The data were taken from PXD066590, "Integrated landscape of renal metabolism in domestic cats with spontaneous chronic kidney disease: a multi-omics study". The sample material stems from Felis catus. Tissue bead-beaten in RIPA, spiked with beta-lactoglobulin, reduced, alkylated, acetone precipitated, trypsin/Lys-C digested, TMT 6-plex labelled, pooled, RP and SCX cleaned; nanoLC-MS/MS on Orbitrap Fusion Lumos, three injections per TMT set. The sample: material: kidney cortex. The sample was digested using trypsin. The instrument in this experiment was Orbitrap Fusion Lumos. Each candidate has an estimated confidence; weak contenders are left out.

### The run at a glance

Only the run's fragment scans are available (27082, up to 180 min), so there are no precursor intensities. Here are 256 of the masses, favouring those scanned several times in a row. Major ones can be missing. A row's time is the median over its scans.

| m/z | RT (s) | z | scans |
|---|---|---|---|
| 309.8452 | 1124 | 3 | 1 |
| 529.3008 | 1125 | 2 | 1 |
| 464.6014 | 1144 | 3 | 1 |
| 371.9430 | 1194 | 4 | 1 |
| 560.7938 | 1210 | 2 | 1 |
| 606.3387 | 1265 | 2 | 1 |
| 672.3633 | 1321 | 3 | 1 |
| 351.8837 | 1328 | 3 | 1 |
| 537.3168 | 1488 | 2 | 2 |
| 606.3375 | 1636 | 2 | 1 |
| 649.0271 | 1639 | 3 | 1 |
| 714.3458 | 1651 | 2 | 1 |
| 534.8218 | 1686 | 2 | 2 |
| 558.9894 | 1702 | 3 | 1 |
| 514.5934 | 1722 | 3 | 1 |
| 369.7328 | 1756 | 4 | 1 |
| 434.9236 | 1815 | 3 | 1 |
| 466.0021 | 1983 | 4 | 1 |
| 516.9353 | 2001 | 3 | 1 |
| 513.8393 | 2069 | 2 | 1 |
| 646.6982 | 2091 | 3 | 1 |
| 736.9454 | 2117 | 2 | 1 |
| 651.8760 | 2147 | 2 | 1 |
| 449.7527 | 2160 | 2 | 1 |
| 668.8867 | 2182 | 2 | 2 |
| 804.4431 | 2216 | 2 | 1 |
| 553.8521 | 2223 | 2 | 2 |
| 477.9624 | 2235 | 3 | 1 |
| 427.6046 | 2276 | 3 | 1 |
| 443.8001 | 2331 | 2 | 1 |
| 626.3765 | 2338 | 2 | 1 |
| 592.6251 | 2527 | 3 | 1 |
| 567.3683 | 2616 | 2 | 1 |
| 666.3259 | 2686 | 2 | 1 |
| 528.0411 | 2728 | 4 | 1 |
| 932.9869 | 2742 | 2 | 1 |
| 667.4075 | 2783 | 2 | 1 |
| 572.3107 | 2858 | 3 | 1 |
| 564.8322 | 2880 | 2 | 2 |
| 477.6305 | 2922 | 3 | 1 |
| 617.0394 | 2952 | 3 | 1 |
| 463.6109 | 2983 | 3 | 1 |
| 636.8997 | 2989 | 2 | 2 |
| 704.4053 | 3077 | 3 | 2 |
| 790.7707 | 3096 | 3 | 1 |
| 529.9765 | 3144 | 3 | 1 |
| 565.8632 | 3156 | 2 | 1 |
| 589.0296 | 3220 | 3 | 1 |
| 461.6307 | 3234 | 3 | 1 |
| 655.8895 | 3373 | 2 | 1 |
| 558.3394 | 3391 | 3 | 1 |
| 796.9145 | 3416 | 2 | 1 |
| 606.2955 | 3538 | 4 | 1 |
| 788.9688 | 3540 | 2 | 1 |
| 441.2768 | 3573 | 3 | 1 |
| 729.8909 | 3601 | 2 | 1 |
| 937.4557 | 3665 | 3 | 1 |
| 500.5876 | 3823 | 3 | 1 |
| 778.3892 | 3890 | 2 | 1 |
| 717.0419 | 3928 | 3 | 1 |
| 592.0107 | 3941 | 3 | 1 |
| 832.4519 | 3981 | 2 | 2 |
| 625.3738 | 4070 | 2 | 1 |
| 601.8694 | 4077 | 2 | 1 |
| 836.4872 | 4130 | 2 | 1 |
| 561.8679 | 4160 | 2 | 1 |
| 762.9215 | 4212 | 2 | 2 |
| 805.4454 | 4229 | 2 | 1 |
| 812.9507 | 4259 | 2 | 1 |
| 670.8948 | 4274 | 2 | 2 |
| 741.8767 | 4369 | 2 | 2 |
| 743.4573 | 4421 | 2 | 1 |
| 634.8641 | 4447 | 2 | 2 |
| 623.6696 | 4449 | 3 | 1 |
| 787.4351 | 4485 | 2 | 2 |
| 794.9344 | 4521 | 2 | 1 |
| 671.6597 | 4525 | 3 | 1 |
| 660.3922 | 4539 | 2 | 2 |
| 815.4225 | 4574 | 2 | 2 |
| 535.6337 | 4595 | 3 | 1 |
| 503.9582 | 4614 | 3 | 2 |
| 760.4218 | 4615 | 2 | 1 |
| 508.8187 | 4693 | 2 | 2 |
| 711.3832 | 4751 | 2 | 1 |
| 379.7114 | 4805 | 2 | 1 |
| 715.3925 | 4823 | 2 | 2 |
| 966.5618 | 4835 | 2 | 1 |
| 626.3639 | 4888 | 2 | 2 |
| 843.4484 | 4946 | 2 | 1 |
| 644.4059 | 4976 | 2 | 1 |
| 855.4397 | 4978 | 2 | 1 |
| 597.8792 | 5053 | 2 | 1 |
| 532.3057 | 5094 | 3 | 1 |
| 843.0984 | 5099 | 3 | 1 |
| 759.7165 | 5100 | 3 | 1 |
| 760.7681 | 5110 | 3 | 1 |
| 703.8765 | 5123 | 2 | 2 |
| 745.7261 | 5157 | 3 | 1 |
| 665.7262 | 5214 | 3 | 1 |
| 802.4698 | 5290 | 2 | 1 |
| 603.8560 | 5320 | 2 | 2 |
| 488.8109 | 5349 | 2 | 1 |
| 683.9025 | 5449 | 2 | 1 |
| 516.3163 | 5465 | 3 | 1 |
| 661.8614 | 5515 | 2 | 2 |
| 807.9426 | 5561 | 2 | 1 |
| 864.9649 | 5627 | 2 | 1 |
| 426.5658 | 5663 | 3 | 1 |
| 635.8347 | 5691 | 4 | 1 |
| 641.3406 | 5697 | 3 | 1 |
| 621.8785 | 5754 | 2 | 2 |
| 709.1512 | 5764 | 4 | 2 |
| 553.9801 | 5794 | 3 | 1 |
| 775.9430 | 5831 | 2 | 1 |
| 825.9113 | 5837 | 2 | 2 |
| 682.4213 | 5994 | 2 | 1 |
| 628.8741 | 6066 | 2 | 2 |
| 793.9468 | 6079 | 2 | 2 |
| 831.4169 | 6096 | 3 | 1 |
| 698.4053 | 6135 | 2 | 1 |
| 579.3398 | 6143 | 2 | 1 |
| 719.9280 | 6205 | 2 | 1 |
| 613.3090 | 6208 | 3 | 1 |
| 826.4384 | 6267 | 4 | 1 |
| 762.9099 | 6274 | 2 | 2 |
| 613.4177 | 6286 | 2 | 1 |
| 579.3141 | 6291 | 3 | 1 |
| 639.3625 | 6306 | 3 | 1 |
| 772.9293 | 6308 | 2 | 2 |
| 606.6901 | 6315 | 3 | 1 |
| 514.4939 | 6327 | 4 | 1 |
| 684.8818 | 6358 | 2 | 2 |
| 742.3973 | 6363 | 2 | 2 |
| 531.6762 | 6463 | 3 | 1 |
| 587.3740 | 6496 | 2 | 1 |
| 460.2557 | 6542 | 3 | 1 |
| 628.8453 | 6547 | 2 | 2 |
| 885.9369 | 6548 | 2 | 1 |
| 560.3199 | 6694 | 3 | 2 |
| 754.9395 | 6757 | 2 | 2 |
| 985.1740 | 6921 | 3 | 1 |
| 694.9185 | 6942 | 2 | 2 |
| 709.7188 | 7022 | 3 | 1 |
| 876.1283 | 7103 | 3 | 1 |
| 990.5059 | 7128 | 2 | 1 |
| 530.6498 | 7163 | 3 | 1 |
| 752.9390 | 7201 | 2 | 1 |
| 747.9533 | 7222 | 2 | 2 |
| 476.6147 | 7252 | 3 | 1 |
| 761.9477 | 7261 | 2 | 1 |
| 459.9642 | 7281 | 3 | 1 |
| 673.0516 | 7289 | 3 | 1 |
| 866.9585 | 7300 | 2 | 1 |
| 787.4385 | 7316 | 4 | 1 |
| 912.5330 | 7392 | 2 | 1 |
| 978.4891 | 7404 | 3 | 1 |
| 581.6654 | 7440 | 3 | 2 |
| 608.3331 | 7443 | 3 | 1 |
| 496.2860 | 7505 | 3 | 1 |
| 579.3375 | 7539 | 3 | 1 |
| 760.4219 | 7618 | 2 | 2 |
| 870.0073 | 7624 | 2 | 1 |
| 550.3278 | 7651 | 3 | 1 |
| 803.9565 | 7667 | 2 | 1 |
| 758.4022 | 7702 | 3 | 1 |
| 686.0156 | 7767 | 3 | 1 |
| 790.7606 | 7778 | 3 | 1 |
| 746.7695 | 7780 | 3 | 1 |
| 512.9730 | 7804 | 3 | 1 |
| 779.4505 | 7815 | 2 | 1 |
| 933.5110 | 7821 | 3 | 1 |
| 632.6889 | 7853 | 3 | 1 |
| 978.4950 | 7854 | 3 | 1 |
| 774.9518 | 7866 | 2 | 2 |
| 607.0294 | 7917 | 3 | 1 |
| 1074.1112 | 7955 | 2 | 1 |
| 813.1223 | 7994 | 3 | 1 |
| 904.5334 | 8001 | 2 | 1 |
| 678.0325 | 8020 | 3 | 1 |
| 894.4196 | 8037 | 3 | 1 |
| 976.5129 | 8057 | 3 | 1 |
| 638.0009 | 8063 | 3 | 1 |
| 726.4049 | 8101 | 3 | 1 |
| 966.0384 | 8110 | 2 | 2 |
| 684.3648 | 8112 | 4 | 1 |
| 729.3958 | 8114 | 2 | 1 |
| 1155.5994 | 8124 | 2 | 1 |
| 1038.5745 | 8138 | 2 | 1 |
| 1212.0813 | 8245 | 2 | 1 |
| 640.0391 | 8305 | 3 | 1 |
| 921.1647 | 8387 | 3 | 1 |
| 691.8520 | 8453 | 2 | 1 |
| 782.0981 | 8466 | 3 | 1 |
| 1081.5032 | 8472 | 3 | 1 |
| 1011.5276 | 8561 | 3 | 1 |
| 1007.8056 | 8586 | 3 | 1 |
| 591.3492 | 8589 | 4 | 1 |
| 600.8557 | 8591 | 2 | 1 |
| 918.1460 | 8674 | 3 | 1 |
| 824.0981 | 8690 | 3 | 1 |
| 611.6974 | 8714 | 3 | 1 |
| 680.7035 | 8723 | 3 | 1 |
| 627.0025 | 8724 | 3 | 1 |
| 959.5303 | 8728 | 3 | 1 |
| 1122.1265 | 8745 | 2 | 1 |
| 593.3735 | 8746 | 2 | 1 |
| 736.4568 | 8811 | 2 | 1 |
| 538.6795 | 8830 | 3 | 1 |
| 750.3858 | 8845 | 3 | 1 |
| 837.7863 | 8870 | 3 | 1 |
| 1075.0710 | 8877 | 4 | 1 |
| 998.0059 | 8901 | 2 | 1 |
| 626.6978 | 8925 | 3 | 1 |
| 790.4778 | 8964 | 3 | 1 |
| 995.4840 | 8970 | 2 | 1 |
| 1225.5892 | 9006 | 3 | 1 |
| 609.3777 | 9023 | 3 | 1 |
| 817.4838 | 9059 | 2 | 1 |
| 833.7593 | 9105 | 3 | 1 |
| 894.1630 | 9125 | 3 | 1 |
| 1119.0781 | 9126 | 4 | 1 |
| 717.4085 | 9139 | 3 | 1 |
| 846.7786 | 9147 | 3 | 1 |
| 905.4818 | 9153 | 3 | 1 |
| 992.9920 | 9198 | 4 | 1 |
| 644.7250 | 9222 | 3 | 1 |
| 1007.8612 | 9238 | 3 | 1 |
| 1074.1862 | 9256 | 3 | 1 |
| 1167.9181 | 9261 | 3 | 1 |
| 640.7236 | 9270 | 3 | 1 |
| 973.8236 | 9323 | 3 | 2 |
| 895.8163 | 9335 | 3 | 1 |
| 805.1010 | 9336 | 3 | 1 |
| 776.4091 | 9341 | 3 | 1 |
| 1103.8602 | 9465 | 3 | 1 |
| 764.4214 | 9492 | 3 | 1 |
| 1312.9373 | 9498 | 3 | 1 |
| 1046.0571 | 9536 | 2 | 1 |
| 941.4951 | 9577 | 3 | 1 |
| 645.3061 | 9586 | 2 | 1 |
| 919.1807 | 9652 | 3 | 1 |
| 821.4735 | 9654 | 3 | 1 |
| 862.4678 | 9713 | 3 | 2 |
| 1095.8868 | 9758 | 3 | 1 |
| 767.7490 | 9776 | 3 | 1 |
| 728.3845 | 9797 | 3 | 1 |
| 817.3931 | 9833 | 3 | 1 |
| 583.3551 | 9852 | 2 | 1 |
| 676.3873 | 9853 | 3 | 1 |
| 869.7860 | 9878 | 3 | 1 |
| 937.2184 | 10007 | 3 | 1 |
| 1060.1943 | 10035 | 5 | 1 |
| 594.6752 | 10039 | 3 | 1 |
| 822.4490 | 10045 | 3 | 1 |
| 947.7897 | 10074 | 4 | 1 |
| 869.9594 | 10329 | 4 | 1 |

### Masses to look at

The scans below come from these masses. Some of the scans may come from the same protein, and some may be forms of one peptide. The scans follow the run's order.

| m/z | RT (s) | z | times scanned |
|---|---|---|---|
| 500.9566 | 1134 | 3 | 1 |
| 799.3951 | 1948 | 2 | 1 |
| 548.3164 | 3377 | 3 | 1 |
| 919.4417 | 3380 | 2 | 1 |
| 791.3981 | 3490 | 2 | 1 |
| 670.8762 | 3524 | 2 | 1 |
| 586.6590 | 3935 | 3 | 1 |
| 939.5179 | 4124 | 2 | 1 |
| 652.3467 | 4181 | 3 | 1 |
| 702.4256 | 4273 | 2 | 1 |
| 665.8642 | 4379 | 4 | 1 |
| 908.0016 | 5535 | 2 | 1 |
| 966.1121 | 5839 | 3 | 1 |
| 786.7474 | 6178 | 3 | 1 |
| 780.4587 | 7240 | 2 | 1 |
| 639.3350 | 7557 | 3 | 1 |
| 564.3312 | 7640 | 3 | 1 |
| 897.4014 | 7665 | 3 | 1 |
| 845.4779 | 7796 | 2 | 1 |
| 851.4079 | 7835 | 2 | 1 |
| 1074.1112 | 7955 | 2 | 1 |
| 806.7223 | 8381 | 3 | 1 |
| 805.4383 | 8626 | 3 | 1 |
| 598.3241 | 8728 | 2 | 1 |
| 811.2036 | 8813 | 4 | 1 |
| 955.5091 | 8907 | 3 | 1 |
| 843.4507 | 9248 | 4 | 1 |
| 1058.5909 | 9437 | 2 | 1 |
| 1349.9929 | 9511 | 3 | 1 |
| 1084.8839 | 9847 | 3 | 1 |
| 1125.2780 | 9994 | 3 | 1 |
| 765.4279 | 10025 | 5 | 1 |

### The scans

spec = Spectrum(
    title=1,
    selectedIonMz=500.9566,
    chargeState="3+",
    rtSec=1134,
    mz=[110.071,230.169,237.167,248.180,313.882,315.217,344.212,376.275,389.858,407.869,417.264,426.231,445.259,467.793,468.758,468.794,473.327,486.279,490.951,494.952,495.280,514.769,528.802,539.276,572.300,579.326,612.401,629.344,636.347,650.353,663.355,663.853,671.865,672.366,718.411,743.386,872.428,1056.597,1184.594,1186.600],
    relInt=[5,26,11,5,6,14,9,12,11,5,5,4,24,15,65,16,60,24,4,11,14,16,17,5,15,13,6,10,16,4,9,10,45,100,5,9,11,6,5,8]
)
Marked peaks: {"y1": 376.275, "y2": 473.327, "y2 2+": 237.167, "y3 2+": 315.217, "y7": 1056.597, "y7 2+": 528.802, "y8 2+": 579.326, "b1": 344.212, "b2": 445.259, "b4": 629.344, "b5": 743.386, "b6": 872.428, "b7 2+": 514.769, "y3-NH3": 612.401, "a2": 417.264, "parent-H2O 3+": 494.952, "parent-NH3 3+": 495.280, "whole tag": 230.169}
Sequences that fit:
  [TMT6plex]-NTPSNERPK[TMT6plex] [0.99]

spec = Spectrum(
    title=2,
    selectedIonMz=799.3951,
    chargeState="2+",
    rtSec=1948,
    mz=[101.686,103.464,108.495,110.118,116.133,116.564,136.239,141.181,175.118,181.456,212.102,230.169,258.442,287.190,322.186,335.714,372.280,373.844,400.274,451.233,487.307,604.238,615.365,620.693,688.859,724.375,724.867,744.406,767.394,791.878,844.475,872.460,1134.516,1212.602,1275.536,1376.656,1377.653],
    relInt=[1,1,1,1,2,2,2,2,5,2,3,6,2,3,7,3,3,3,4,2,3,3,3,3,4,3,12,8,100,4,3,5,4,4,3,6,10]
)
Marked peaks: {"y1": 175.118, "y2": 322.186, "b1": 287.190, "b2": 400.274, "b3": 487.307, "b4": 615.365, "b5": 744.406, "b6": 872.460, "y9-CH4SO": 1134.516, "b9-CH4SO": 1212.602, "a2": 372.280, "a6": 844.475, "parent-CH4SO 2+": 767.394, "whole tag": 230.169}
Sequences that fit:
  [TMT6plex]-GISQEQM[Oxidation]QEFR [0.99]

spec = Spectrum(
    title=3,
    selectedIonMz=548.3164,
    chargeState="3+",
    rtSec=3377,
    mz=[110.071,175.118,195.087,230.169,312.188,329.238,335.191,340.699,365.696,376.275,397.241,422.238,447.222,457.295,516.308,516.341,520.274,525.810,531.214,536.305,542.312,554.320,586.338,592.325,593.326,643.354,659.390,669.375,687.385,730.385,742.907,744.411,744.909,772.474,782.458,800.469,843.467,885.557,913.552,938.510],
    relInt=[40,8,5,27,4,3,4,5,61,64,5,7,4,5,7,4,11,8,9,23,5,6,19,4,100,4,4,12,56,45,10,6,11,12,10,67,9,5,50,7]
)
Marked peaks: {"y1": 376.275, "y2": 536.305, "y3": 593.326, "y4": 730.385, "y4 2+": 365.696, "y5": 843.467, "y5 2+": 422.238, "b1": 329.238, "b3": 457.295, "b4": 586.338, "b5": 687.385, "b6": 800.469, "b7": 913.552, "b8 2+": 525.810, "b9 2+": 554.320, "b5-H2O": 669.375, "b6-H2O": 782.458, "a5": 659.390, "a6": 772.474, "a7": 885.557, "parent-H2O 3+": 542.312, "internal HG": 195.087, "imm. H": 110.071, "whole tag": 230.169}
Sequences that fit:
  [TMT6plex]-VGAETLLHGC[Carbamidomethyl]K[TMT6plex] [0.99]

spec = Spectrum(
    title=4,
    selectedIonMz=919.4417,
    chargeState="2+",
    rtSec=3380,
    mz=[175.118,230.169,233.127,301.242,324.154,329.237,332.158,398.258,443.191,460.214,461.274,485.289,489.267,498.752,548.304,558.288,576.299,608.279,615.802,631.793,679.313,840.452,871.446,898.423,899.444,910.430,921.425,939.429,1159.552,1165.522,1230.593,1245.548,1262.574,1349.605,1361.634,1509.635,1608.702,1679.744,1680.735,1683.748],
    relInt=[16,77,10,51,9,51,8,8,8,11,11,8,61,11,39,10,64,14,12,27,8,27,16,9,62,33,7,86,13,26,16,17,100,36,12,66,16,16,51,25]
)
Marked peaks: {"y1": 175.118, "y5": 608.279, "y6": 679.313, "y8": 939.429, "y10": 1165.522, "y11": 1262.574, "y11 2+": 631.793, "y12": 1349.605, "y13": 1509.635, "b1": 329.237, "b2": 489.267, "b3": 576.299, "b6": 899.444, "b8": 1159.552, "b9": 1230.593, "b10": 1361.634, "y3-NH3": 332.158, "y4-NH3": 460.214, "y8-H2O": 921.425, "y11-NH3": 1245.548, "b3-H2O": 558.288, "a1": 301.242, "a2": 461.274, "a3": 548.304, "a6": 871.446, "parent-H2O 2+": 910.430, "internal PPE": 324.154, "whole tag": 230.169}
Sequences that fit:
  [TMT6plex]-VC[Carbamidomethyl]SPPEPYAMQSSR [0.99]

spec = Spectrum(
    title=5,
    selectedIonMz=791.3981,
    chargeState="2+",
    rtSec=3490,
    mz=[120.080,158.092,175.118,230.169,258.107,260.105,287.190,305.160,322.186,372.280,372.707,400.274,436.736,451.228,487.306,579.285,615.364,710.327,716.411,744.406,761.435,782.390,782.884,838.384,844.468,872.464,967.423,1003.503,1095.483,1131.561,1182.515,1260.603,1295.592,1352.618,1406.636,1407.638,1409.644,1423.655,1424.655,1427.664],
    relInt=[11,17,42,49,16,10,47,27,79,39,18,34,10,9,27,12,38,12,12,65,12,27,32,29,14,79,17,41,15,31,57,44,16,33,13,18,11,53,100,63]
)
Relative to scan 2, this peptide measures about 15.99 Da lighter. The peaks in common include scan 2's b1, b2, b3, b4, b5, b6, y1 and y2.
Marked peaks: {"y1": 175.118, "y2": 322.186, "y3": 451.228, "y4": 579.285, "y5": 710.327, "y6": 838.384, "y7": 967.423, "y8": 1095.483, "y9": 1182.515, "y10": 1295.592, "b1": 287.190, "b2": 400.274, "b3": 487.306, "b4": 615.364, "b5": 744.406, "b6": 872.464, "b7": 1003.503, "b8": 1131.561, "b9": 1260.603, "y1-NH3": 158.092, "y2-NH3": 305.160, "a2": 372.280, "a5": 716.411, "a6": 844.468, "parent-H2O 2+": 782.390, "parent-NH3 2+": 782.884, "internal QE": 258.107, "internal QM": 260.105, "imm. F": 120.080, "whole tag": 230.169}
Sequences that fit:
  [TMT6plex]-GISQEQMQEFR [0.99]

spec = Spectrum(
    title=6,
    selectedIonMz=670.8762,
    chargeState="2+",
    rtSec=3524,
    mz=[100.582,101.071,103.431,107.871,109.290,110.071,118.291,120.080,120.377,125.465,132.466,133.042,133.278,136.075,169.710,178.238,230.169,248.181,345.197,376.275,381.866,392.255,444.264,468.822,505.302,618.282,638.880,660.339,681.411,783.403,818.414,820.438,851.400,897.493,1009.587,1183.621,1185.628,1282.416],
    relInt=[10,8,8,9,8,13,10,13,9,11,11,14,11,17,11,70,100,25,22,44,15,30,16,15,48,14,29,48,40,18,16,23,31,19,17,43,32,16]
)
Marked peaks: {"y1": 376.275, "y4": 681.411, "y6": 897.493, "b1": 345.197, "b2": 444.264, "b4": 660.339, "b6": 818.414, "imm. F": 120.080, "whole tag": 230.169}
Sequences that fit:
  [TMT6plex]-DVTDSAFK[TMT6plex] [0.98]

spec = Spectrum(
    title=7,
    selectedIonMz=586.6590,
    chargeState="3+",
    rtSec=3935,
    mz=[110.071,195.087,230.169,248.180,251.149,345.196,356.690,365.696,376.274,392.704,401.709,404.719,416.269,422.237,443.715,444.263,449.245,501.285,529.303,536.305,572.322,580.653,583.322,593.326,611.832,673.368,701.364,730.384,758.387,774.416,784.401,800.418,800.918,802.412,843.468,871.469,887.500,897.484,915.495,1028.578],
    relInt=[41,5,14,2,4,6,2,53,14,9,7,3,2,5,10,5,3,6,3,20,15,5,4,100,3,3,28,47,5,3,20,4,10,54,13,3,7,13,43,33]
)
Against scan 3, the neutral mass is about 115.03 Da heavier. The peaks in common include that scan's y1, y2, y3, y4, y4 2+, y5 and y5 2+. Shifted by that mass: that scan's b1 to 444.263 (b2 here), b3 to 572.322 (b4 here), b4 to 701.364 (b5 here), b5 to 802.412 (b6 here), b6 to 915.495 (b7 here).
Marked peaks: {"y1": 376.274, "y2": 536.305, "y3": 593.326, "y4": 730.384, "y4 2+": 365.696, "y5": 843.468, "y5 2+": 422.237, "y7 2+": 529.303, "b1": 345.196, "b2": 444.263, "b3": 501.285, "b4": 572.322, "b5": 701.364, "b6": 802.412, "b7": 915.495, "b8": 1028.578, "b9 2+": 583.322, "b10 2+": 611.832, "b6-H2O": 784.401, "b7-H2O": 897.484, "a2": 416.269, "a5": 673.368, "a6": 774.416, "a7": 887.500, "parent-H2O 3+": 580.653, "internal HG": 195.087, "internal LH": 251.149, "imm. H": 110.071, "whole tag": 230.169}
Sequences that fit:
  [TMT6plex]-DVGAETLLHGC[Carbamidomethyl]K[TMT6plex] [0.99]

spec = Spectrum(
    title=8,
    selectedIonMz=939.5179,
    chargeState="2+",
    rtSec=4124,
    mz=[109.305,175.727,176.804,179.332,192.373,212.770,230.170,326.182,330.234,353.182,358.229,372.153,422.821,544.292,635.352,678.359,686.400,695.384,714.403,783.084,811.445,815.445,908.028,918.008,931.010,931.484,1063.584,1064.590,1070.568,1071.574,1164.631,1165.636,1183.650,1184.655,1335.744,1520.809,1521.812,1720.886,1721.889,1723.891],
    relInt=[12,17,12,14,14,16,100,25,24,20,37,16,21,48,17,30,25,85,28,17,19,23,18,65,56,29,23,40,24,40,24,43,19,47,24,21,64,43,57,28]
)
Marked peaks: {"y7": 695.384, "y11": 1063.584, "y12": 1164.631, "y16": 1520.809, "b1": 358.229, "b3": 544.292, "b5": 714.403, "b6": 815.445, "b9": 1070.568, "b10": 1183.650, "y3-NH3": 326.182, "y7-NH3": 678.359, "b10-H2O": 1165.636, "a1": 330.234, "a5": 686.400, "parent-NH3 2+": 931.010, "internal PPGT": 353.182, "whole tag": 230.170}
Sequences that fit:
  [TMT6plex]-QGEGLTGPTLPPGTPAR [0.90]

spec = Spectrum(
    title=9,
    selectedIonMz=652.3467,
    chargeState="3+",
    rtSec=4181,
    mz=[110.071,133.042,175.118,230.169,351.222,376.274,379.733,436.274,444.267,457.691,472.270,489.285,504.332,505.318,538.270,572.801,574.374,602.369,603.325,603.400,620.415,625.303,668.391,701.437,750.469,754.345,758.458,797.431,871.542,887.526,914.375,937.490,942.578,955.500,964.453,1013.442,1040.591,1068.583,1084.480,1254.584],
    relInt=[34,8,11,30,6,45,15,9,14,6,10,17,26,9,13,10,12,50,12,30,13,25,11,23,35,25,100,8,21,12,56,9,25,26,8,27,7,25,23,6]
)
Marked peaks: {"y1": 175.118, "y4": 538.270, "y5": 625.303, "y6": 754.345, "y7": 914.375, "y7 2+": 457.691, "y8": 1013.442, "y9": 1084.480, "y11": 1254.584, "b3": 489.285, "b4": 602.369, "b5": 701.437, "b6": 758.458, "b7": 871.542, "b8": 942.578, "a4": 574.374, "imm. H": 110.071, "imm. C(cam)": 133.042, "whole tag": 230.169}
Sequences that fit:
  [TMT6plex]-TTGLVGLAVC[Carbamidomethyl]ESPHER [0.99]
Probable co-eluting peptide: [TMT6plex]-GQGPVEGTIHFVQK[TMT6plex] [z=3] - y1 376.274, b3 472.270, y2 504.332, y3 603.400, b5 668.391, y4 750.469, b6 797.431, y5 887.526, b8 955.500, b9 1068.583

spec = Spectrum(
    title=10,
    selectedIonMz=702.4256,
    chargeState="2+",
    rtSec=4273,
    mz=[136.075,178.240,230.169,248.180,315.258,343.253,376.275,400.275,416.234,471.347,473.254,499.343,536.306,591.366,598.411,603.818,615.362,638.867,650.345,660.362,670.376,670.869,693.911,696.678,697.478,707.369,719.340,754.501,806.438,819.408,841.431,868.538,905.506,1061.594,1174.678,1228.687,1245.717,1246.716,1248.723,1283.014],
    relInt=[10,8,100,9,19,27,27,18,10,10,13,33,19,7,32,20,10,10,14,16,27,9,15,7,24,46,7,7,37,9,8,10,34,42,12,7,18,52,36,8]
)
Marked peaks: {"y1": 376.275, "y2": 536.306, "y3": 650.345, "y4": 707.369, "y5": 806.438, "y6": 905.506, "y8": 1061.594, "b1": 343.253, "b2": 400.275, "b3": 499.343, "b4": 598.411, "b5": 697.478, "b6": 754.501, "b7": 868.538, "a1": 315.258, "a3": 471.347, "parent-NH3 2+": 693.911, "whole tag": 230.169}
Sequences that fit:
  [TMT6plex]-IGVVVGNC[Carbamidomethyl]K[TMT6plex] [0.99]

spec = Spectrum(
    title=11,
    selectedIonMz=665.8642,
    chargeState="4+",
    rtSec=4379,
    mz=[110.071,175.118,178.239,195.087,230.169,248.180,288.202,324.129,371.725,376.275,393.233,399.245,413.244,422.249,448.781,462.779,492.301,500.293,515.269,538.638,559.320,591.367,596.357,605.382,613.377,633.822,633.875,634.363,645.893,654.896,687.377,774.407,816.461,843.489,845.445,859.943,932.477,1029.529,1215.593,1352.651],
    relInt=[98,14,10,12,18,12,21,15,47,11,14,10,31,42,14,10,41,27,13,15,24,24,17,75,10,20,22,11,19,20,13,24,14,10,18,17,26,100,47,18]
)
Marked peaks: {"y1": 175.118, "y2": 288.202, "y5": 559.320, "y6": 687.377, "y7": 774.407, "y8": 845.445, "y9": 932.477, "y10": 1029.529, "y10 2+": 515.269, "y12": 1215.593, "y13": 1352.651, "y17 2+": 859.943, "b1": 393.233, "b2": 492.301, "b3": 605.382, "b4 2+": 371.725, "b5": 843.489, "b5 2+": 422.249, "b7 2+": 500.293, "b10 2+": 654.896, "b13 2+": 816.461, "b5-H2O 2+": 413.244, "b6-H2O 2+": 462.779, "b9-H2O 2+": 596.357, "b10-H2O 2+": 645.893, "internal HG": 195.087, "internal HGE": 324.129, "imm. H": 110.071, "whole tag": 230.169}
Sequences that fit:
  [TMT6plex]-YVIHTVGPIVHGEPSASQAAELR [0.99]

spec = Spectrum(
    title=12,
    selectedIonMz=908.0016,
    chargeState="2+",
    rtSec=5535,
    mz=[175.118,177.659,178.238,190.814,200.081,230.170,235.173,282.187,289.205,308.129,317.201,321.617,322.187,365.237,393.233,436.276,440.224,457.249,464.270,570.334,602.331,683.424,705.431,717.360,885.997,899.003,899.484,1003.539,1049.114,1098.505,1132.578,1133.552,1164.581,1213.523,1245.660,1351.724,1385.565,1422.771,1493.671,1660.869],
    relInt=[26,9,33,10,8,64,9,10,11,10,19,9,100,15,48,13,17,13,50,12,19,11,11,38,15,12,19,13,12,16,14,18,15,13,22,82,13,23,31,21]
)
Marked peaks: {"y1": 175.118, "y4": 457.249, "y5": 570.334, "y6": 683.424, "y12": 1351.724, "y13": 1422.771, "b1": 393.233, "b2": 464.270, "b7": 1003.539, "b8": 1132.578, "b9": 1245.660, "y4-NH3": 440.224, "a1": 365.237, "a2": 436.276, "parent-H2O 2+": 899.003, "parent-NH3 2+": 899.484, "whole tag": 230.170}
Sequences that fit:
  [TMT6plex]-YAPNTQVEILPQGR [0.99]
Probable co-eluting peptide: [TMT6plex]-SLGDDISSETSGDFR [z=2] - y2 322.187, b4 602.331, b5 717.360, y10 1098.505, b9 1133.552, y11 1213.523, b13 1493.671

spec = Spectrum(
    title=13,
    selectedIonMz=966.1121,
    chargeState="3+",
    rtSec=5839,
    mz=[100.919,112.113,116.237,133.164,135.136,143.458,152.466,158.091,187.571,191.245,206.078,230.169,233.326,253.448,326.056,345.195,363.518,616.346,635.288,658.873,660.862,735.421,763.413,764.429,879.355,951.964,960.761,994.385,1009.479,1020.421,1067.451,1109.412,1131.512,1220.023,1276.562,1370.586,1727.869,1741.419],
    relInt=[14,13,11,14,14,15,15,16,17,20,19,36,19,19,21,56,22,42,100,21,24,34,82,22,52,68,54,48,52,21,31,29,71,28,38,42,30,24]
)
Marked peaks: {"y5": 635.288, "y7": 879.355, "y8": 994.385, "y9": 1109.412, "y18 2+": 1067.451, "y21 2+": 1220.023, "y22 2+": 1276.562, "b1": 345.195, "b4": 616.346, "b5": 763.413, "b15 2+": 951.964, "b16 2+": 1009.479, "b18 2+": 1131.512, "y1-NH3": 158.091, "a5": 735.421, "whole tag": 230.169}
Sequences that fit:
  [TMT6plex]-DLTGFPASLNQREEDDEDC[Carbamidomethyl]VNSR [0.90]

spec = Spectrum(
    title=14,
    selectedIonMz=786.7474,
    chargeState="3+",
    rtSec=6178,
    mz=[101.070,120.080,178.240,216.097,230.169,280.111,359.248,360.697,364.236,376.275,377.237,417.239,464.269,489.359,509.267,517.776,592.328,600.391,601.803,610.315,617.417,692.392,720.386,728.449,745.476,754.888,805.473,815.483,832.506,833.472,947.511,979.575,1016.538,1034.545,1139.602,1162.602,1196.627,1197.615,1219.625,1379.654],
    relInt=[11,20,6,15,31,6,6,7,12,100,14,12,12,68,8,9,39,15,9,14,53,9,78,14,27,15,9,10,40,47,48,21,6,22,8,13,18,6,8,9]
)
Marked peaks: {"y1": 376.275, "y2": 489.359, "y3": 617.417, "y4": 745.476, "y5": 832.506, "y6": 979.575, "y7": 1139.602, "y8": 1196.627, "b1": 377.237, "b2": 464.269, "b3": 592.328, "b4": 720.386, "b5": 833.472, "b6": 947.511, "b7": 1034.545, "b8": 1162.602, "b9": 1219.625, "b10": 1379.654, "y1-NH3": 359.248, "y3-NH3": 600.391, "y4-NH3": 728.449, "y5-NH3": 815.483, "b7-H2O": 1016.538, "a4": 692.392, "a5": 805.473, "internal SQ": 216.097, "imm. Q": 101.070, "imm. F": 120.080, "whole tag": 230.169}
Sequences that fit:
  [TMT6plex]-FSQQLNSQGC[Carbamidomethyl]FSQQIK[TMT6plex] [0.99]

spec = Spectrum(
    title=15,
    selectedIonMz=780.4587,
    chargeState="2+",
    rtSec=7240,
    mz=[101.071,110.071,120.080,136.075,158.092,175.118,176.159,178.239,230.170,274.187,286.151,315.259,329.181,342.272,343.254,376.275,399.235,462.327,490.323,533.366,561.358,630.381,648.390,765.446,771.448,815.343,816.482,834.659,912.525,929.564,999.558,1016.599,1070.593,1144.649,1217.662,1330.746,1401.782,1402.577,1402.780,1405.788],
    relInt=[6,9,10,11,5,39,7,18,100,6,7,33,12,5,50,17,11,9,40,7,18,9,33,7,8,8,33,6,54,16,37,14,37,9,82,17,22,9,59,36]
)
Marked peaks: {"y1": 175.118, "y8": 912.525, "y9": 999.558, "y10": 1070.593, "y11": 1217.662, "b1": 343.254, "b2": 490.323, "b3": 561.358, "b4": 648.390, "b6": 816.482, "b7": 929.564, "b8": 1016.599, "b9": 1144.649, "y1-NH3": 158.092, "y2-NH3": 286.151, "y3-NH3": 399.235, "b4-H2O": 630.381, "a1": 315.259, "a2": 462.327, "a3": 533.366, "parent-H2O 2+": 771.448, "internal ISQ": 329.181, "imm. Q": 101.071, "imm. F": 120.080, "whole tag": 230.170}
Sequences that fit:
  [TMT6plex]-LFASPAISQLQR [0.99]

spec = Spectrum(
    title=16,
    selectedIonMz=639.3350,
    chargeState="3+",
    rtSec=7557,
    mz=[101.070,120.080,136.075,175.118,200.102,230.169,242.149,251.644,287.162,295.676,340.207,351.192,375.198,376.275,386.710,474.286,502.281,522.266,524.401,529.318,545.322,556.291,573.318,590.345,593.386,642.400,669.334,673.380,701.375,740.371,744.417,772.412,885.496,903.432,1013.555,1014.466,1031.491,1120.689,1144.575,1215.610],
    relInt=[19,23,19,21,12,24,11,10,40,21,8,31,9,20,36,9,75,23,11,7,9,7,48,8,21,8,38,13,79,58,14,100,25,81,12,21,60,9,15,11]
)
Marked peaks: {"y1": 175.118, "y3": 375.198, "y4": 522.266, "y5": 669.334, "y6": 740.371, "y7": 903.432, "y8": 1031.491, "y9": 1144.575, "y10": 1215.610, "b3": 502.281, "b4": 573.318, "b5": 701.375, "b6": 772.412, "b7": 885.496, "b8": 1013.555, "y8-NH3": 1014.466, "b4-NH3": 556.291, "a3": 474.286, "a4": 545.322, "a5": 673.380, "a6": 744.417, "internal QA": 200.102, "internal LQ": 242.149, "imm. Q": 101.070, "imm. F": 120.080, "imm. Y": 136.075, "whole tag": 230.169}
Sequences that fit:
  [TMT6plex]-SGQAQALQYAFFAER [0.99]

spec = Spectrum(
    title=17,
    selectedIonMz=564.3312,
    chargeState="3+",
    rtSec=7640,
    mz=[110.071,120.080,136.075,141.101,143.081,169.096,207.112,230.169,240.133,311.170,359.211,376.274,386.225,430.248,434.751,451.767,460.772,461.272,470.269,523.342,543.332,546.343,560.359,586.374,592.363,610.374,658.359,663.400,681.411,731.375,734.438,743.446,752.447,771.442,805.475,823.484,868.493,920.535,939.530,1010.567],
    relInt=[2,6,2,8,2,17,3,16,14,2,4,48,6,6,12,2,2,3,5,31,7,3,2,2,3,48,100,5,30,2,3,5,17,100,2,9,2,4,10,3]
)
Marked peaks: {"y1": 376.274, "y2": 523.342, "y3": 610.374, "y4": 681.411, "y5": 752.447, "y6": 823.484, "y7": 920.535, "y7 2+": 460.772, "b1": 359.211, "b2": 430.248, "b3": 543.332, "b4": 658.359, "b5": 771.442, "b6": 868.493, "b7": 939.530, "b8": 1010.567, "y3-H2O": 592.363, "y4-H2O": 663.400, "y5-H2O": 734.438, "y6-H2O": 805.475, "y7-H2O 2+": 451.767, "a5": 743.446, "internal PA-CO": 141.101, "internal AA": 143.081, "internal PA": 169.096, "internal PAA": 240.133, "internal PAAA": 311.170, "imm. F": 120.080, "whole tag": 230.169}
Sequences that fit:
  [TMT6plex]-EALDLPAAASFK[TMT6plex] [0.99]

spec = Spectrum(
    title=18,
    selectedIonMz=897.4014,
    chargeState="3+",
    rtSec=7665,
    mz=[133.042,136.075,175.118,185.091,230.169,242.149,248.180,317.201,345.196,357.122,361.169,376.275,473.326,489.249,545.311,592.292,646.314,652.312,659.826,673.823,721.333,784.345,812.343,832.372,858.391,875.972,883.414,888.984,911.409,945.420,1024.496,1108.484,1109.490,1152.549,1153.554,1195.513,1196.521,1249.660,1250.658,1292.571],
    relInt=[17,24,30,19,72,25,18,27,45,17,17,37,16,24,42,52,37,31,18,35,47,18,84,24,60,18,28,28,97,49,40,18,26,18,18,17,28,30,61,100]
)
Marked peaks: {"y1": 175.118, "y5": 646.314, "y7": 858.391, "y8": 945.420, "y9": 1108.484, "y10": 1195.513, "y11": 1292.571, "b1": 345.196, "b3": 489.249, "b4": 652.312, "b5": 812.343, "b6": 911.409, "b7": 1024.496, "b8": 1152.549, "a1": 317.201, "a5": 784.345, "a6": 883.414, "internal PS": 185.091, "internal LQ": 242.149, "imm. C(cam)": 133.042, "imm. Y": 136.075, "whole tag": 230.169, "b8 isotope": 1153.554}
Sequences that fit:
  [TMT6plex]-N[Deamidated]GSYC[Carbamidomethyl]VLQMDPSYSPDENEVR [0.99]

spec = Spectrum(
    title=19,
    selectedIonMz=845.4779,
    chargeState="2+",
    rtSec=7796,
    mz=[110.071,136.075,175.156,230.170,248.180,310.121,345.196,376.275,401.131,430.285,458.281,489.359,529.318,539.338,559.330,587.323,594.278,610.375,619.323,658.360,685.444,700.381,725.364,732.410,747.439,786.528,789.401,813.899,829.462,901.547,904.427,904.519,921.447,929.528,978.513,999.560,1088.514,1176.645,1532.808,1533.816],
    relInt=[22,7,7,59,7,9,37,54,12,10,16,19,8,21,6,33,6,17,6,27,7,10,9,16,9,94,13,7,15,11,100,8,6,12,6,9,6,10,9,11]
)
Marked peaks: {"y1": 376.275, "y2": 489.359, "y5": 786.528, "y6": 901.547, "b1": 345.196, "b2": 458.281, "b3": 587.323, "b4": 658.360, "b5": 789.401, "b6": 904.427, "b8": 1088.514, "a2": 430.285, "a3": 559.330, "whole tag": 230.170}
Sequences that fit:
  [TMT6plex]-DIEAMDPSILK[TMT6plex] [0.99]

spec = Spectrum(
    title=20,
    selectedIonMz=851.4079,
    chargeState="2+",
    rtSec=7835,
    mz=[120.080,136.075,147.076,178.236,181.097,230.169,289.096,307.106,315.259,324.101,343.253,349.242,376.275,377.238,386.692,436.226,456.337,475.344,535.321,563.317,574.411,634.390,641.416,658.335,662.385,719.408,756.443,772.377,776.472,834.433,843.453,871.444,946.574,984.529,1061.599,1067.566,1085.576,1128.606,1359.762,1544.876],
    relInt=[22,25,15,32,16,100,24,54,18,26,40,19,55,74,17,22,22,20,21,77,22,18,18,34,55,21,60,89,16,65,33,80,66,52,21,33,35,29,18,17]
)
Marked peaks: {"y1": 147.076, "y2": 307.106, "b4": 658.335, "b5": 772.377, "b6": 871.444, "b7": 984.529, "b8": 1085.576, "y2-H2O": 289.096, "b8-H2O": 1067.566, "a6": 843.453, "imm. F": 120.080, "imm. Y": 136.075, "whole tag": 230.169}
Sequences that fit:
  [TMT6plex]-GNQENVLTFYC[Carbamidomethyl]Q [0.99]

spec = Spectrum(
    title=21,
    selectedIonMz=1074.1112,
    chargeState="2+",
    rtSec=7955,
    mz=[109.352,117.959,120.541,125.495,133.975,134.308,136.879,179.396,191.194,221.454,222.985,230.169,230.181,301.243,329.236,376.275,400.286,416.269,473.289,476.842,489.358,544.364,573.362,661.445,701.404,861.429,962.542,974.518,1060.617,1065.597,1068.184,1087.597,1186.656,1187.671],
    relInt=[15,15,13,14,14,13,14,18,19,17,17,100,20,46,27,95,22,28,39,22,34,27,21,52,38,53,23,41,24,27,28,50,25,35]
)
Marked peaks: {"y1": 376.275, "y2": 489.358, "y4": 661.445, "y8": 1060.617, "b1": 329.236, "b2": 416.269, "b3": 473.289, "b5": 701.404, "b6": 861.429, "b7": 974.518, "b8": 1087.597, "b9": 1186.656, "a1": 301.243, "parent-NH3 2+": 1065.597, "whole tag": 230.169}
Sequences that fit:
  [TMT6plex]-VSGVEC[Carbamidomethyl]IIVANDATIK[TMT6plex] [0.99]

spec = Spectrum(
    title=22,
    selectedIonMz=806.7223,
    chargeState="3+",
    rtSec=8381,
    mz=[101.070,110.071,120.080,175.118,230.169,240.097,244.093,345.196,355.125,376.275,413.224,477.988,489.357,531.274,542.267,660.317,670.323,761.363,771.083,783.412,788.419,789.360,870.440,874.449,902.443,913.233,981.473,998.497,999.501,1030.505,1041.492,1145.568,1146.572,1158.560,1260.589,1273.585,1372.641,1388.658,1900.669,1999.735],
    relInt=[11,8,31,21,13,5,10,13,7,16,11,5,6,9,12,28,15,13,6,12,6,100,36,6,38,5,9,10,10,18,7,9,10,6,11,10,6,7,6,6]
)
Marked peaks: {"y1": 175.118, "y3": 413.224, "y4": 542.267, "y5": 670.323, "y6": 783.412, "y7": 870.440, "y8": 998.497, "y9": 1145.568, "y10": 1260.589, "y11": 1388.658, "b1": 345.196, "b2": 531.274, "b3": 660.317, "b4": 789.360, "b5": 902.443, "b6": 1030.505, "b7": 1158.560, "b8": 1273.585, "y8-NH3": 981.473, "a4": 761.363, "a5": 874.449, "internal QD": 244.093, "imm. Q": 101.070, "imm. H": 110.071, "imm. F": 120.080, "whole tag": 230.169, "y8 isotope": 999.501, "y9 isotope": 1146.572}
Sequences that fit:
  [TMT6plex]-DWEELQQDFQSLQETHR [0.99]

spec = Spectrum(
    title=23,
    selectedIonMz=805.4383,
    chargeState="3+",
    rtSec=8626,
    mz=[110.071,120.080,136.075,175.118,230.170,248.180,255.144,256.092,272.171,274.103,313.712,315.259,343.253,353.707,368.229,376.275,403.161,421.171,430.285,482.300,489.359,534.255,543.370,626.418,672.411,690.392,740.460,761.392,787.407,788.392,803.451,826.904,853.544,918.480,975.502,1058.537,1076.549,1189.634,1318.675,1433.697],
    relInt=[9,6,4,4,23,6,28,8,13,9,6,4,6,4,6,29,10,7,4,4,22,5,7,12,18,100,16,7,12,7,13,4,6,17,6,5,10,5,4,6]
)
Marked peaks: {"y1": 376.275, "y2": 489.359, "y3": 626.418, "y3 2+": 313.712, "y4": 740.460, "y5": 853.544, "b1": 343.253, "b2": 430.285, "b3": 543.370, "b4": 672.411, "b5": 803.451, "b6": 918.480, "b7": 975.502, "b8": 1076.549, "b9": 1189.634, "b10": 1318.675, "b11": 1433.697, "b8-H2O": 1058.537, "a1": 315.259, "internal N[Deamidated]GT-H2O": 256.092, "internal N[Deamidated]GT": 274.103, "imm. H": 110.071, "whole tag": 230.170}
Sequences that fit:
  [TMT6plex]-ISIEMN[Deamidated]GTLEDQLNHLK[TMT6plex] [0.99]

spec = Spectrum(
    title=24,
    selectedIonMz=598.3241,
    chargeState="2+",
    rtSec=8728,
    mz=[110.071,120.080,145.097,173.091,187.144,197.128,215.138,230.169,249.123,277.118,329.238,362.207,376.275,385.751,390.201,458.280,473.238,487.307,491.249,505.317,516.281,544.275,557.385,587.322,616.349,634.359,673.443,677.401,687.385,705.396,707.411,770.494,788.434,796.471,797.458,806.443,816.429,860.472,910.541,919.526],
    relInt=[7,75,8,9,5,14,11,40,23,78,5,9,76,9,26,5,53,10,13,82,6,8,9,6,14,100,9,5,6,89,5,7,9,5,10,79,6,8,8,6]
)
Marked peaks: none
Sequences that fit: not identified
A peptide near this m/z would explain some peaks: [TMT6plex]-IDEPILLPPSIK[TMT6plex] [z=3] - y1 376.275, b2 458.280, b3 587.322, y4 673.443, y5 770.494, b5 797.458, b6 910.541

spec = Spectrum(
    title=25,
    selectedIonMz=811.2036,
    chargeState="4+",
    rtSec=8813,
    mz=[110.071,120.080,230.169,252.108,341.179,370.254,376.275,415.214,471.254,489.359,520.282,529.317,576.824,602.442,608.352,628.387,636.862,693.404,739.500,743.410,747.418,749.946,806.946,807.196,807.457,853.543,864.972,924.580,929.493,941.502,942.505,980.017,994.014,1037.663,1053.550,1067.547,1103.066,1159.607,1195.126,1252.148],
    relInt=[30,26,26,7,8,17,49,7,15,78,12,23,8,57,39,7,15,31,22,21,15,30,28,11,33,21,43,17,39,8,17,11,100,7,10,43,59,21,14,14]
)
Marked peaks: {"y1": 376.275, "y2": 489.359, "y3": 602.442, "y4": 739.500, "y4 2+": 370.254, "y5": 853.543, "y6": 924.580, "y7": 1037.663, "b3": 529.317, "b4": 628.387, "b5": 743.410, "b7 2+": 608.352, "b8 2+": 636.862, "b9 2+": 693.404, "b10 2+": 749.946, "b11 2+": 807.457, "b12 2+": 864.972, "b13 2+": 929.493, "b14 2+": 994.014, "b15 2+": 1067.547, "b16 2+": 1103.066, "b17 2+": 1159.607, "b18 2+": 1195.126, "b19 2+": 1252.148, "parent-NH3 4+": 806.946, "internal NH": 252.108, "imm. H": 110.071, "imm. F": 120.080, "whole tag": 230.169, "parent-NH3 4+ isotope": 807.196}
Sequences that fit:
  [TMT6plex]-LADVDK[TMT6plex]DGLLDDEEFALANHLIK[TMT6plex] [0.99]

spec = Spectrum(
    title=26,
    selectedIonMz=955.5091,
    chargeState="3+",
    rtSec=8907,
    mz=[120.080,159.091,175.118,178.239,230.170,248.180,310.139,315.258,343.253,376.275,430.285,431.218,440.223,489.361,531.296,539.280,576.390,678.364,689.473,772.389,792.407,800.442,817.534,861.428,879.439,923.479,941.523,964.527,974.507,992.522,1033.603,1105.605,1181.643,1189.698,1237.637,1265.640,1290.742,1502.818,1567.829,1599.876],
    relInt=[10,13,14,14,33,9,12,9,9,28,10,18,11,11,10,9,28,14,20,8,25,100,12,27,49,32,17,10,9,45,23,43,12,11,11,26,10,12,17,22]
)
Marked peaks: {"y1": 376.275, "y2": 489.361, "y3": 576.390, "y4": 689.473, "y5": 817.534, "y7": 1033.603, "y9": 1189.698, "y10": 1290.742, "y12": 1502.818, "y13": 1599.876, "y13 2+": 800.442, "b3": 531.296, "b4": 678.364, "b5": 792.407, "b6": 879.439, "b7": 992.522, "b8": 1105.605, "b9": 1265.640, "b6-H2O": 861.428, "b7-H2O": 974.507, "a7": 964.527, "a9": 1237.637, "internal PPD": 310.139, "imm. F": 120.080, "whole tag": 230.170}
Sequences that fit:
  [TMT6plex]-EATFNSLLC[Carbamidomethyl]PPDTGVSEQLSLK[TMT6plex] [0.99]

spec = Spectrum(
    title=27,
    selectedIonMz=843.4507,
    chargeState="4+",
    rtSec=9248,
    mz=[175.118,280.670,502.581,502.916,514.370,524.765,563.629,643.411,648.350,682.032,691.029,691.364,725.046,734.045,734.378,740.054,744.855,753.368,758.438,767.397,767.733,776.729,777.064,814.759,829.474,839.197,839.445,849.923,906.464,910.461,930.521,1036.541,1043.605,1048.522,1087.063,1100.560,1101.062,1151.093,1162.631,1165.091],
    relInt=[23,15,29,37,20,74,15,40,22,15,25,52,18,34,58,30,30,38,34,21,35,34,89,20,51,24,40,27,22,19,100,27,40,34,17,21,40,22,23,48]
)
Marked peaks: {"y1": 175.118, "y4": 514.370, "y5": 643.411, "y6": 758.438, "y7": 829.474, "y8": 930.521, "y9": 1043.605, "b3 2+": 280.670, "b7": 1048.522, "b7 2+": 524.765, "b10 2+": 753.368, "b10 3+": 502.581, "b15 3+": 691.029, "b16 2+": 1100.560, "b16 3+": 734.045, "b17 3+": 776.729, "b10-NH3 2+": 744.855, "b12-NH3 2+": 849.923, "b13-NH3 2+": 906.464, "parent-NH3 4+": 839.197, "b10 3+ isotope": 502.916, "b15 3+ isotope": 691.364, "b16 3+ isotope": 734.378, "b17 3+ isotope": 777.064, "parent-NH3 4+ isotope": 839.445, "b16 2+ isotope": 1101.062}
Sequences that fit:
  [TMT6plex]-SSRPEFDWRDPLLLEEQLTADEILIR [0.90]

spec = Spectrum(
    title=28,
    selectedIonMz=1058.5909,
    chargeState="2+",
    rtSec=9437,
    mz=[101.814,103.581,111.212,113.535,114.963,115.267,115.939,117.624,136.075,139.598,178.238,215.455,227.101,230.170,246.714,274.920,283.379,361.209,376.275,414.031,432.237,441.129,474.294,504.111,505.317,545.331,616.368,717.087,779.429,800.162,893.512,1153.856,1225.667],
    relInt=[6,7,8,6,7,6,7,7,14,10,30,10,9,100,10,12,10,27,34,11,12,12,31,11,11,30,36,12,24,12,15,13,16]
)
Marked peaks: {"y1": 376.275, "y2": 505.317, "b1": 361.209, "b2": 474.294, "b3": 545.331, "b4": 616.368, "b5": 779.429, "imm. Y": 136.075, "whole tag": 230.170}
Sequences that fit:
  [TMT6plex]-MLAAYLYEVSQLEK[TMT6plex] [0.99]

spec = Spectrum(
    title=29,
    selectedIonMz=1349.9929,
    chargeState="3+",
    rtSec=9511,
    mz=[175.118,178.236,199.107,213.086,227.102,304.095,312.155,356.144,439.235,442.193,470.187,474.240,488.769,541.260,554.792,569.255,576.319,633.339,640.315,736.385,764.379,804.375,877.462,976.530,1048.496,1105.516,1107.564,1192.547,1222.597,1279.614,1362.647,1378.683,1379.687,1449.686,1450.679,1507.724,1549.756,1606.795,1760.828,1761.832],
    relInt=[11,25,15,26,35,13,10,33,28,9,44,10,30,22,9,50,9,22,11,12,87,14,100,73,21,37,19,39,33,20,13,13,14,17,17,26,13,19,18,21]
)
Marked peaks: {"y1": 175.118, "y4": 474.240, "y7": 804.375, "y9": 1048.496, "y10": 1105.516, "y11": 1192.547, "y13": 1362.647, "y14": 1449.686, "y17": 1760.828, "b4": 576.319, "b5": 633.339, "b6": 764.379, "b7": 877.462, "b8": 976.530, "b9": 1107.564, "b10": 1222.597, "b11": 1279.614, "b12": 1378.683, "b13": 1507.724, "b14": 1606.795, "a6": 736.385, "internal PE-CO": 199.107, "internal PD": 213.086, "internal PE": 227.102, "internal MDG": 304.095, "internal PDV": 312.155, "internal PEE": 356.144, "internal PEEN": 470.187, "internal PEENV": 569.255, "b12 isotope": 1379.687, "y14 isotope": 1450.679, "y17 isotope": 1761.832}
Sequences that fit:
  [TMT6plex]-ASSTGMIVMDGVEVPEENVLPDVSGLSGPFGC[Carbamidomethyl]LNNAR [0.99]

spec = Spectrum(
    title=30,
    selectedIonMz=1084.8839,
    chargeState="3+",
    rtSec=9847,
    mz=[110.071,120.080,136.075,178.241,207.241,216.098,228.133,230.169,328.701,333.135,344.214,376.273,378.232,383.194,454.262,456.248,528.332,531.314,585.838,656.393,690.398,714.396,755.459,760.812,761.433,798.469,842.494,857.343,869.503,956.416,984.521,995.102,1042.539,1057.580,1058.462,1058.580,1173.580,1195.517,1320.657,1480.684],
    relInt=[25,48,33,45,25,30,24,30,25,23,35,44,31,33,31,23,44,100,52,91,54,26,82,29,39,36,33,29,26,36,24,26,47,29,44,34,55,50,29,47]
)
Marked peaks: {"y6": 857.343, "y7": 956.416, "b1": 344.214, "b3": 528.332, "b4": 656.393, "b5": 755.459, "b6": 842.494, "b8": 1057.580, "internal NLLD": 456.248, "imm. H": 110.071, "imm. F": 120.080, "imm. Y": 136.075, "whole tag": 230.169, "b8 isotope": 1058.580}
Sequences that fit:
  [TMT6plex]-NLAQVSTNLLDFEVTALHTVYEETC[Carbamidomethyl]R [0.90]

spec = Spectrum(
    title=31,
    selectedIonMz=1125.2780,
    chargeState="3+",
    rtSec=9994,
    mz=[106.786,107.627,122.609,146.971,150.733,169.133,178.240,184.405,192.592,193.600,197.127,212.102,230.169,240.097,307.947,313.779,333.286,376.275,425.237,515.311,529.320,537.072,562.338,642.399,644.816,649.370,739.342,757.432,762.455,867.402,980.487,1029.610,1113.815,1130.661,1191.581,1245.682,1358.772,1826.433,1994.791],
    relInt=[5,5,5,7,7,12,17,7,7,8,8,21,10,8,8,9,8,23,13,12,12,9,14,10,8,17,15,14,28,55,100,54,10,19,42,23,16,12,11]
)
Marked peaks: {"y1": 376.275, "y3": 562.338, "y4": 649.370, "y5": 762.455, "y8": 1029.610, "y8 2+": 515.311, "y9": 1130.661, "y10": 1245.682, "y11": 1358.772, "b4": 739.342, "b5": 867.402, "b6": 980.487, "b8": 1191.581, "internal PV-CO": 169.133, "internal PV": 197.127, "internal PN": 212.102, "internal PVLD": 425.237, "whole tag": 230.169}
Sequences that fit:
  [TMT6plex]-FMC[Carbamidomethyl]AQLPNPVLDSISIIDTPGILSGEK[TMT6plex] [0.90]

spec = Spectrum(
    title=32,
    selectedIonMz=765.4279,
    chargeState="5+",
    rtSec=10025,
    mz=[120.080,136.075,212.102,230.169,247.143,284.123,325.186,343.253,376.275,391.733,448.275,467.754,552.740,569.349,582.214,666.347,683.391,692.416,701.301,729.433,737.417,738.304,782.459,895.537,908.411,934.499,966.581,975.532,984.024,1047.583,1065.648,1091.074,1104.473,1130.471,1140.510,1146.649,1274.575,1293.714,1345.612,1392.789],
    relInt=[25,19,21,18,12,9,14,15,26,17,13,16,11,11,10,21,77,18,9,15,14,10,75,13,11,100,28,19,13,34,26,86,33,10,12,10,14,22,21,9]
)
Marked peaks: {"y7": 934.499, "y7 2+": 467.754, "y8": 1047.583, "y9": 1146.649, "y10": 1293.714, "y11": 1392.789, "b1": 343.253, "b3": 569.349, "b4": 683.391, "b5": 782.459, "b6": 895.537, "b7": 966.581, "b8": 1065.648, "internal PN": 212.102, "internal VF": 247.143, "internal PNL": 325.186, "imm. F": 120.080, "whole tag": 230.169}
Sequences that fit:
  [TMT6plex]-LPENVIAVPNLSEAVQDADLLVFVIPHQFIHR [0.90]

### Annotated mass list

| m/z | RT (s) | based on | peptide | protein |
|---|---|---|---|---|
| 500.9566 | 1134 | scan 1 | [TMT6plex]-NTPSNERPK[TMT6plex] | LMAN1 |
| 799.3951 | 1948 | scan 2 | [TMT6plex]-GISQEQM[Oxidation]QEFR | ACTN4 |
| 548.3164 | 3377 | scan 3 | [TMT6plex]-VGAETLLHGC[Carbamidomethyl]K[TMT6plex] | CNDP2 |
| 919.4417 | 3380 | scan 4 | [TMT6plex]-VC[Carbamidomethyl]SPPEPYAMQSSR | A2M |
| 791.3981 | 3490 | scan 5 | [TMT6plex]-GISQEQMQEFR | ACTN4 |
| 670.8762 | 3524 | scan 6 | [TMT6plex]-DVTDSAFK[TMT6plex] | FTCD |
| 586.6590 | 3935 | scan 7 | [TMT6plex]-DVGAETLLHGC[Carbamidomethyl]K[TMT6plex] | CNDP2 |
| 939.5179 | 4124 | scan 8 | [TMT6plex]-QGEGLTGPTLPPGTPAR | EHHADH |
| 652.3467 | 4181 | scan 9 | [TMT6plex]-TTGLVGLAVC[Carbamidomethyl]ESPHER | NDUFA5 |
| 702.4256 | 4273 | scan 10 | [TMT6plex]-IGVVVGNC[Carbamidomethyl]K[TMT6plex] | EHHADH |
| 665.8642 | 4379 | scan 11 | [TMT6plex]-YVIHTVGPIVHGEPSASQAAELR | MACROD1 |
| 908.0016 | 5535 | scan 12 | [TMT6plex]-YAPNTQVEILPQGR | CAPG |
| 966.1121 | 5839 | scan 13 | [TMT6plex]-DLTGFPASLNQREEDDEDC[Carbamidomethyl]VNSR | A2M |
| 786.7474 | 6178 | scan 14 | [TMT6plex]-FSQQLNSQGC[Carbamidomethyl]FSQQIK[TMT6plex] | A2M |
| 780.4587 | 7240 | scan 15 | [TMT6plex]-LFASPAISQLQR | A2M |
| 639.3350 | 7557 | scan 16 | [TMT6plex]-SGQAQALQYAFFAER | EHHADH |
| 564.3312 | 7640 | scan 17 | [TMT6plex]-EALDLPAAASFK[TMT6plex] | ATIC |
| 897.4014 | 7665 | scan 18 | [TMT6plex]-N[Deamidated]GSYC[Carbamidomethyl]VLQMDPSYSPDENEVR | ATIC |
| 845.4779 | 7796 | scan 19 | [TMT6plex]-DIEAMDPSILK[TMT6plex] | NSF |
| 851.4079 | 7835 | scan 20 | [TMT6plex]-GNQENVLTFYC[Carbamidomethyl]Q | SLC12A3 |
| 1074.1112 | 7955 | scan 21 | [TMT6plex]-VSGVEC[Carbamidomethyl]IIVANDATIK[TMT6plex] | MCCC2 |
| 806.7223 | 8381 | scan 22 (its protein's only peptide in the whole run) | [TMT6plex]-DWEELQQDFQSLQETHR | TMEM120A (rests on one peptide) |
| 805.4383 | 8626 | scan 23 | [TMT6plex]-ISIEMN[Deamidated]GTLEDQLNHLK[TMT6plex] | ACTN4 |
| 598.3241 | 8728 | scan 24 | unassigned | - |
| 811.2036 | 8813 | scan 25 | [TMT6plex]-LADVDK[TMT6plex]DGLLDDEEFALANHLIK[TMT6plex] | MAP4K2 |
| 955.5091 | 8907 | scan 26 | [TMT6plex]-EATFNSLLC[Carbamidomethyl]PPDTGVSEQLSLK[TMT6plex] | A2M |
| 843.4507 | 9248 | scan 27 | [TMT6plex]-SSRPEFDWRDPLLLEEQLTADEILIR | GCDH |
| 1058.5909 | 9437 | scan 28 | [TMT6plex]-MLAAYLYEVSQLEK[TMT6plex] | CNDP2 |
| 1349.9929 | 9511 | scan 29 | [TMT6plex]-ASSTGMIVMDGVEVPEENVLPDVSGLSGPFGC[Carbamidomethyl]LNNAR | GCDH |
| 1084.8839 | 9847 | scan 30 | [TMT6plex]-NLAQVSTNLLDFEVTALHTVYEETC[Carbamidomethyl]R | FTCD |
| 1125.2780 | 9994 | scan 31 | [TMT6plex]-FMC[Carbamidomethyl]AQLPNPVLDSISIIDTPGILSGEK[TMT6plex] | MAP4K2 |
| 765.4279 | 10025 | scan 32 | [TMT6plex]-LPENVIAVPNLSEAVQDADLLVFVIPHQFIHR | GPD1L |

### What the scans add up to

- Scans 2, 5 and 23: 2 peptides of Actinin alpha 4 (ACTN4, A0ABI8AA22). These scans cover residues 788-804 and 874-884 of its 1078 residues.
- Scans 3, 7 and 28: 3 peptides of Cytosolic non-specific dipeptidase (CNDP2, A0ABI7X4T6). These scans cover residues 290-301 and 462-475 of its 475 residues.
- Scans 4, 13, 14, 15 and 26: 5 peptides of Alpha-2-macroglobulin (A2M, A0ABI7YCN6). These scans cover residues 279-294, 615-637, 679-692, 694-705 and 903-924 of its 1464 residues.
- Scans 6 and 30: 2 peptides of Formimidoyltransferase-cyclodeaminase (FTCD, A0ABI8AES8). These scans cover residues 230-255 and 504-511 of its 541 residues.
- Scans 8, 10 and 16: 3 peptides of Peroxisomal bifunctional enzyme (EHHADH, A0ABI8A615). These scans cover residues 345-359, 552-560 and 618-634 of its 806 residues.
- Scans 17 and 18: 2 peptides of Bifunctional purine biosynthesis protein ATIC (ATIC, A0ABI7ZRX7). These scans cover residues 255-266 and 359-379 of its 592 residues.
- Scans 25 and 31: 2 peptides of EH domain-containing protein 1 (MAP4K2, A0ABI8AQW1). These scans cover residues 150-176 and 501-523 of its 548 residues.
- Scans 27 and 29: 2 peptides of Glutaryl-CoA dehydrogenase, mitochondrial (GCDH, A0ABI8ART4). These scans cover residues 43-68 and 258-294 of its 438 residues.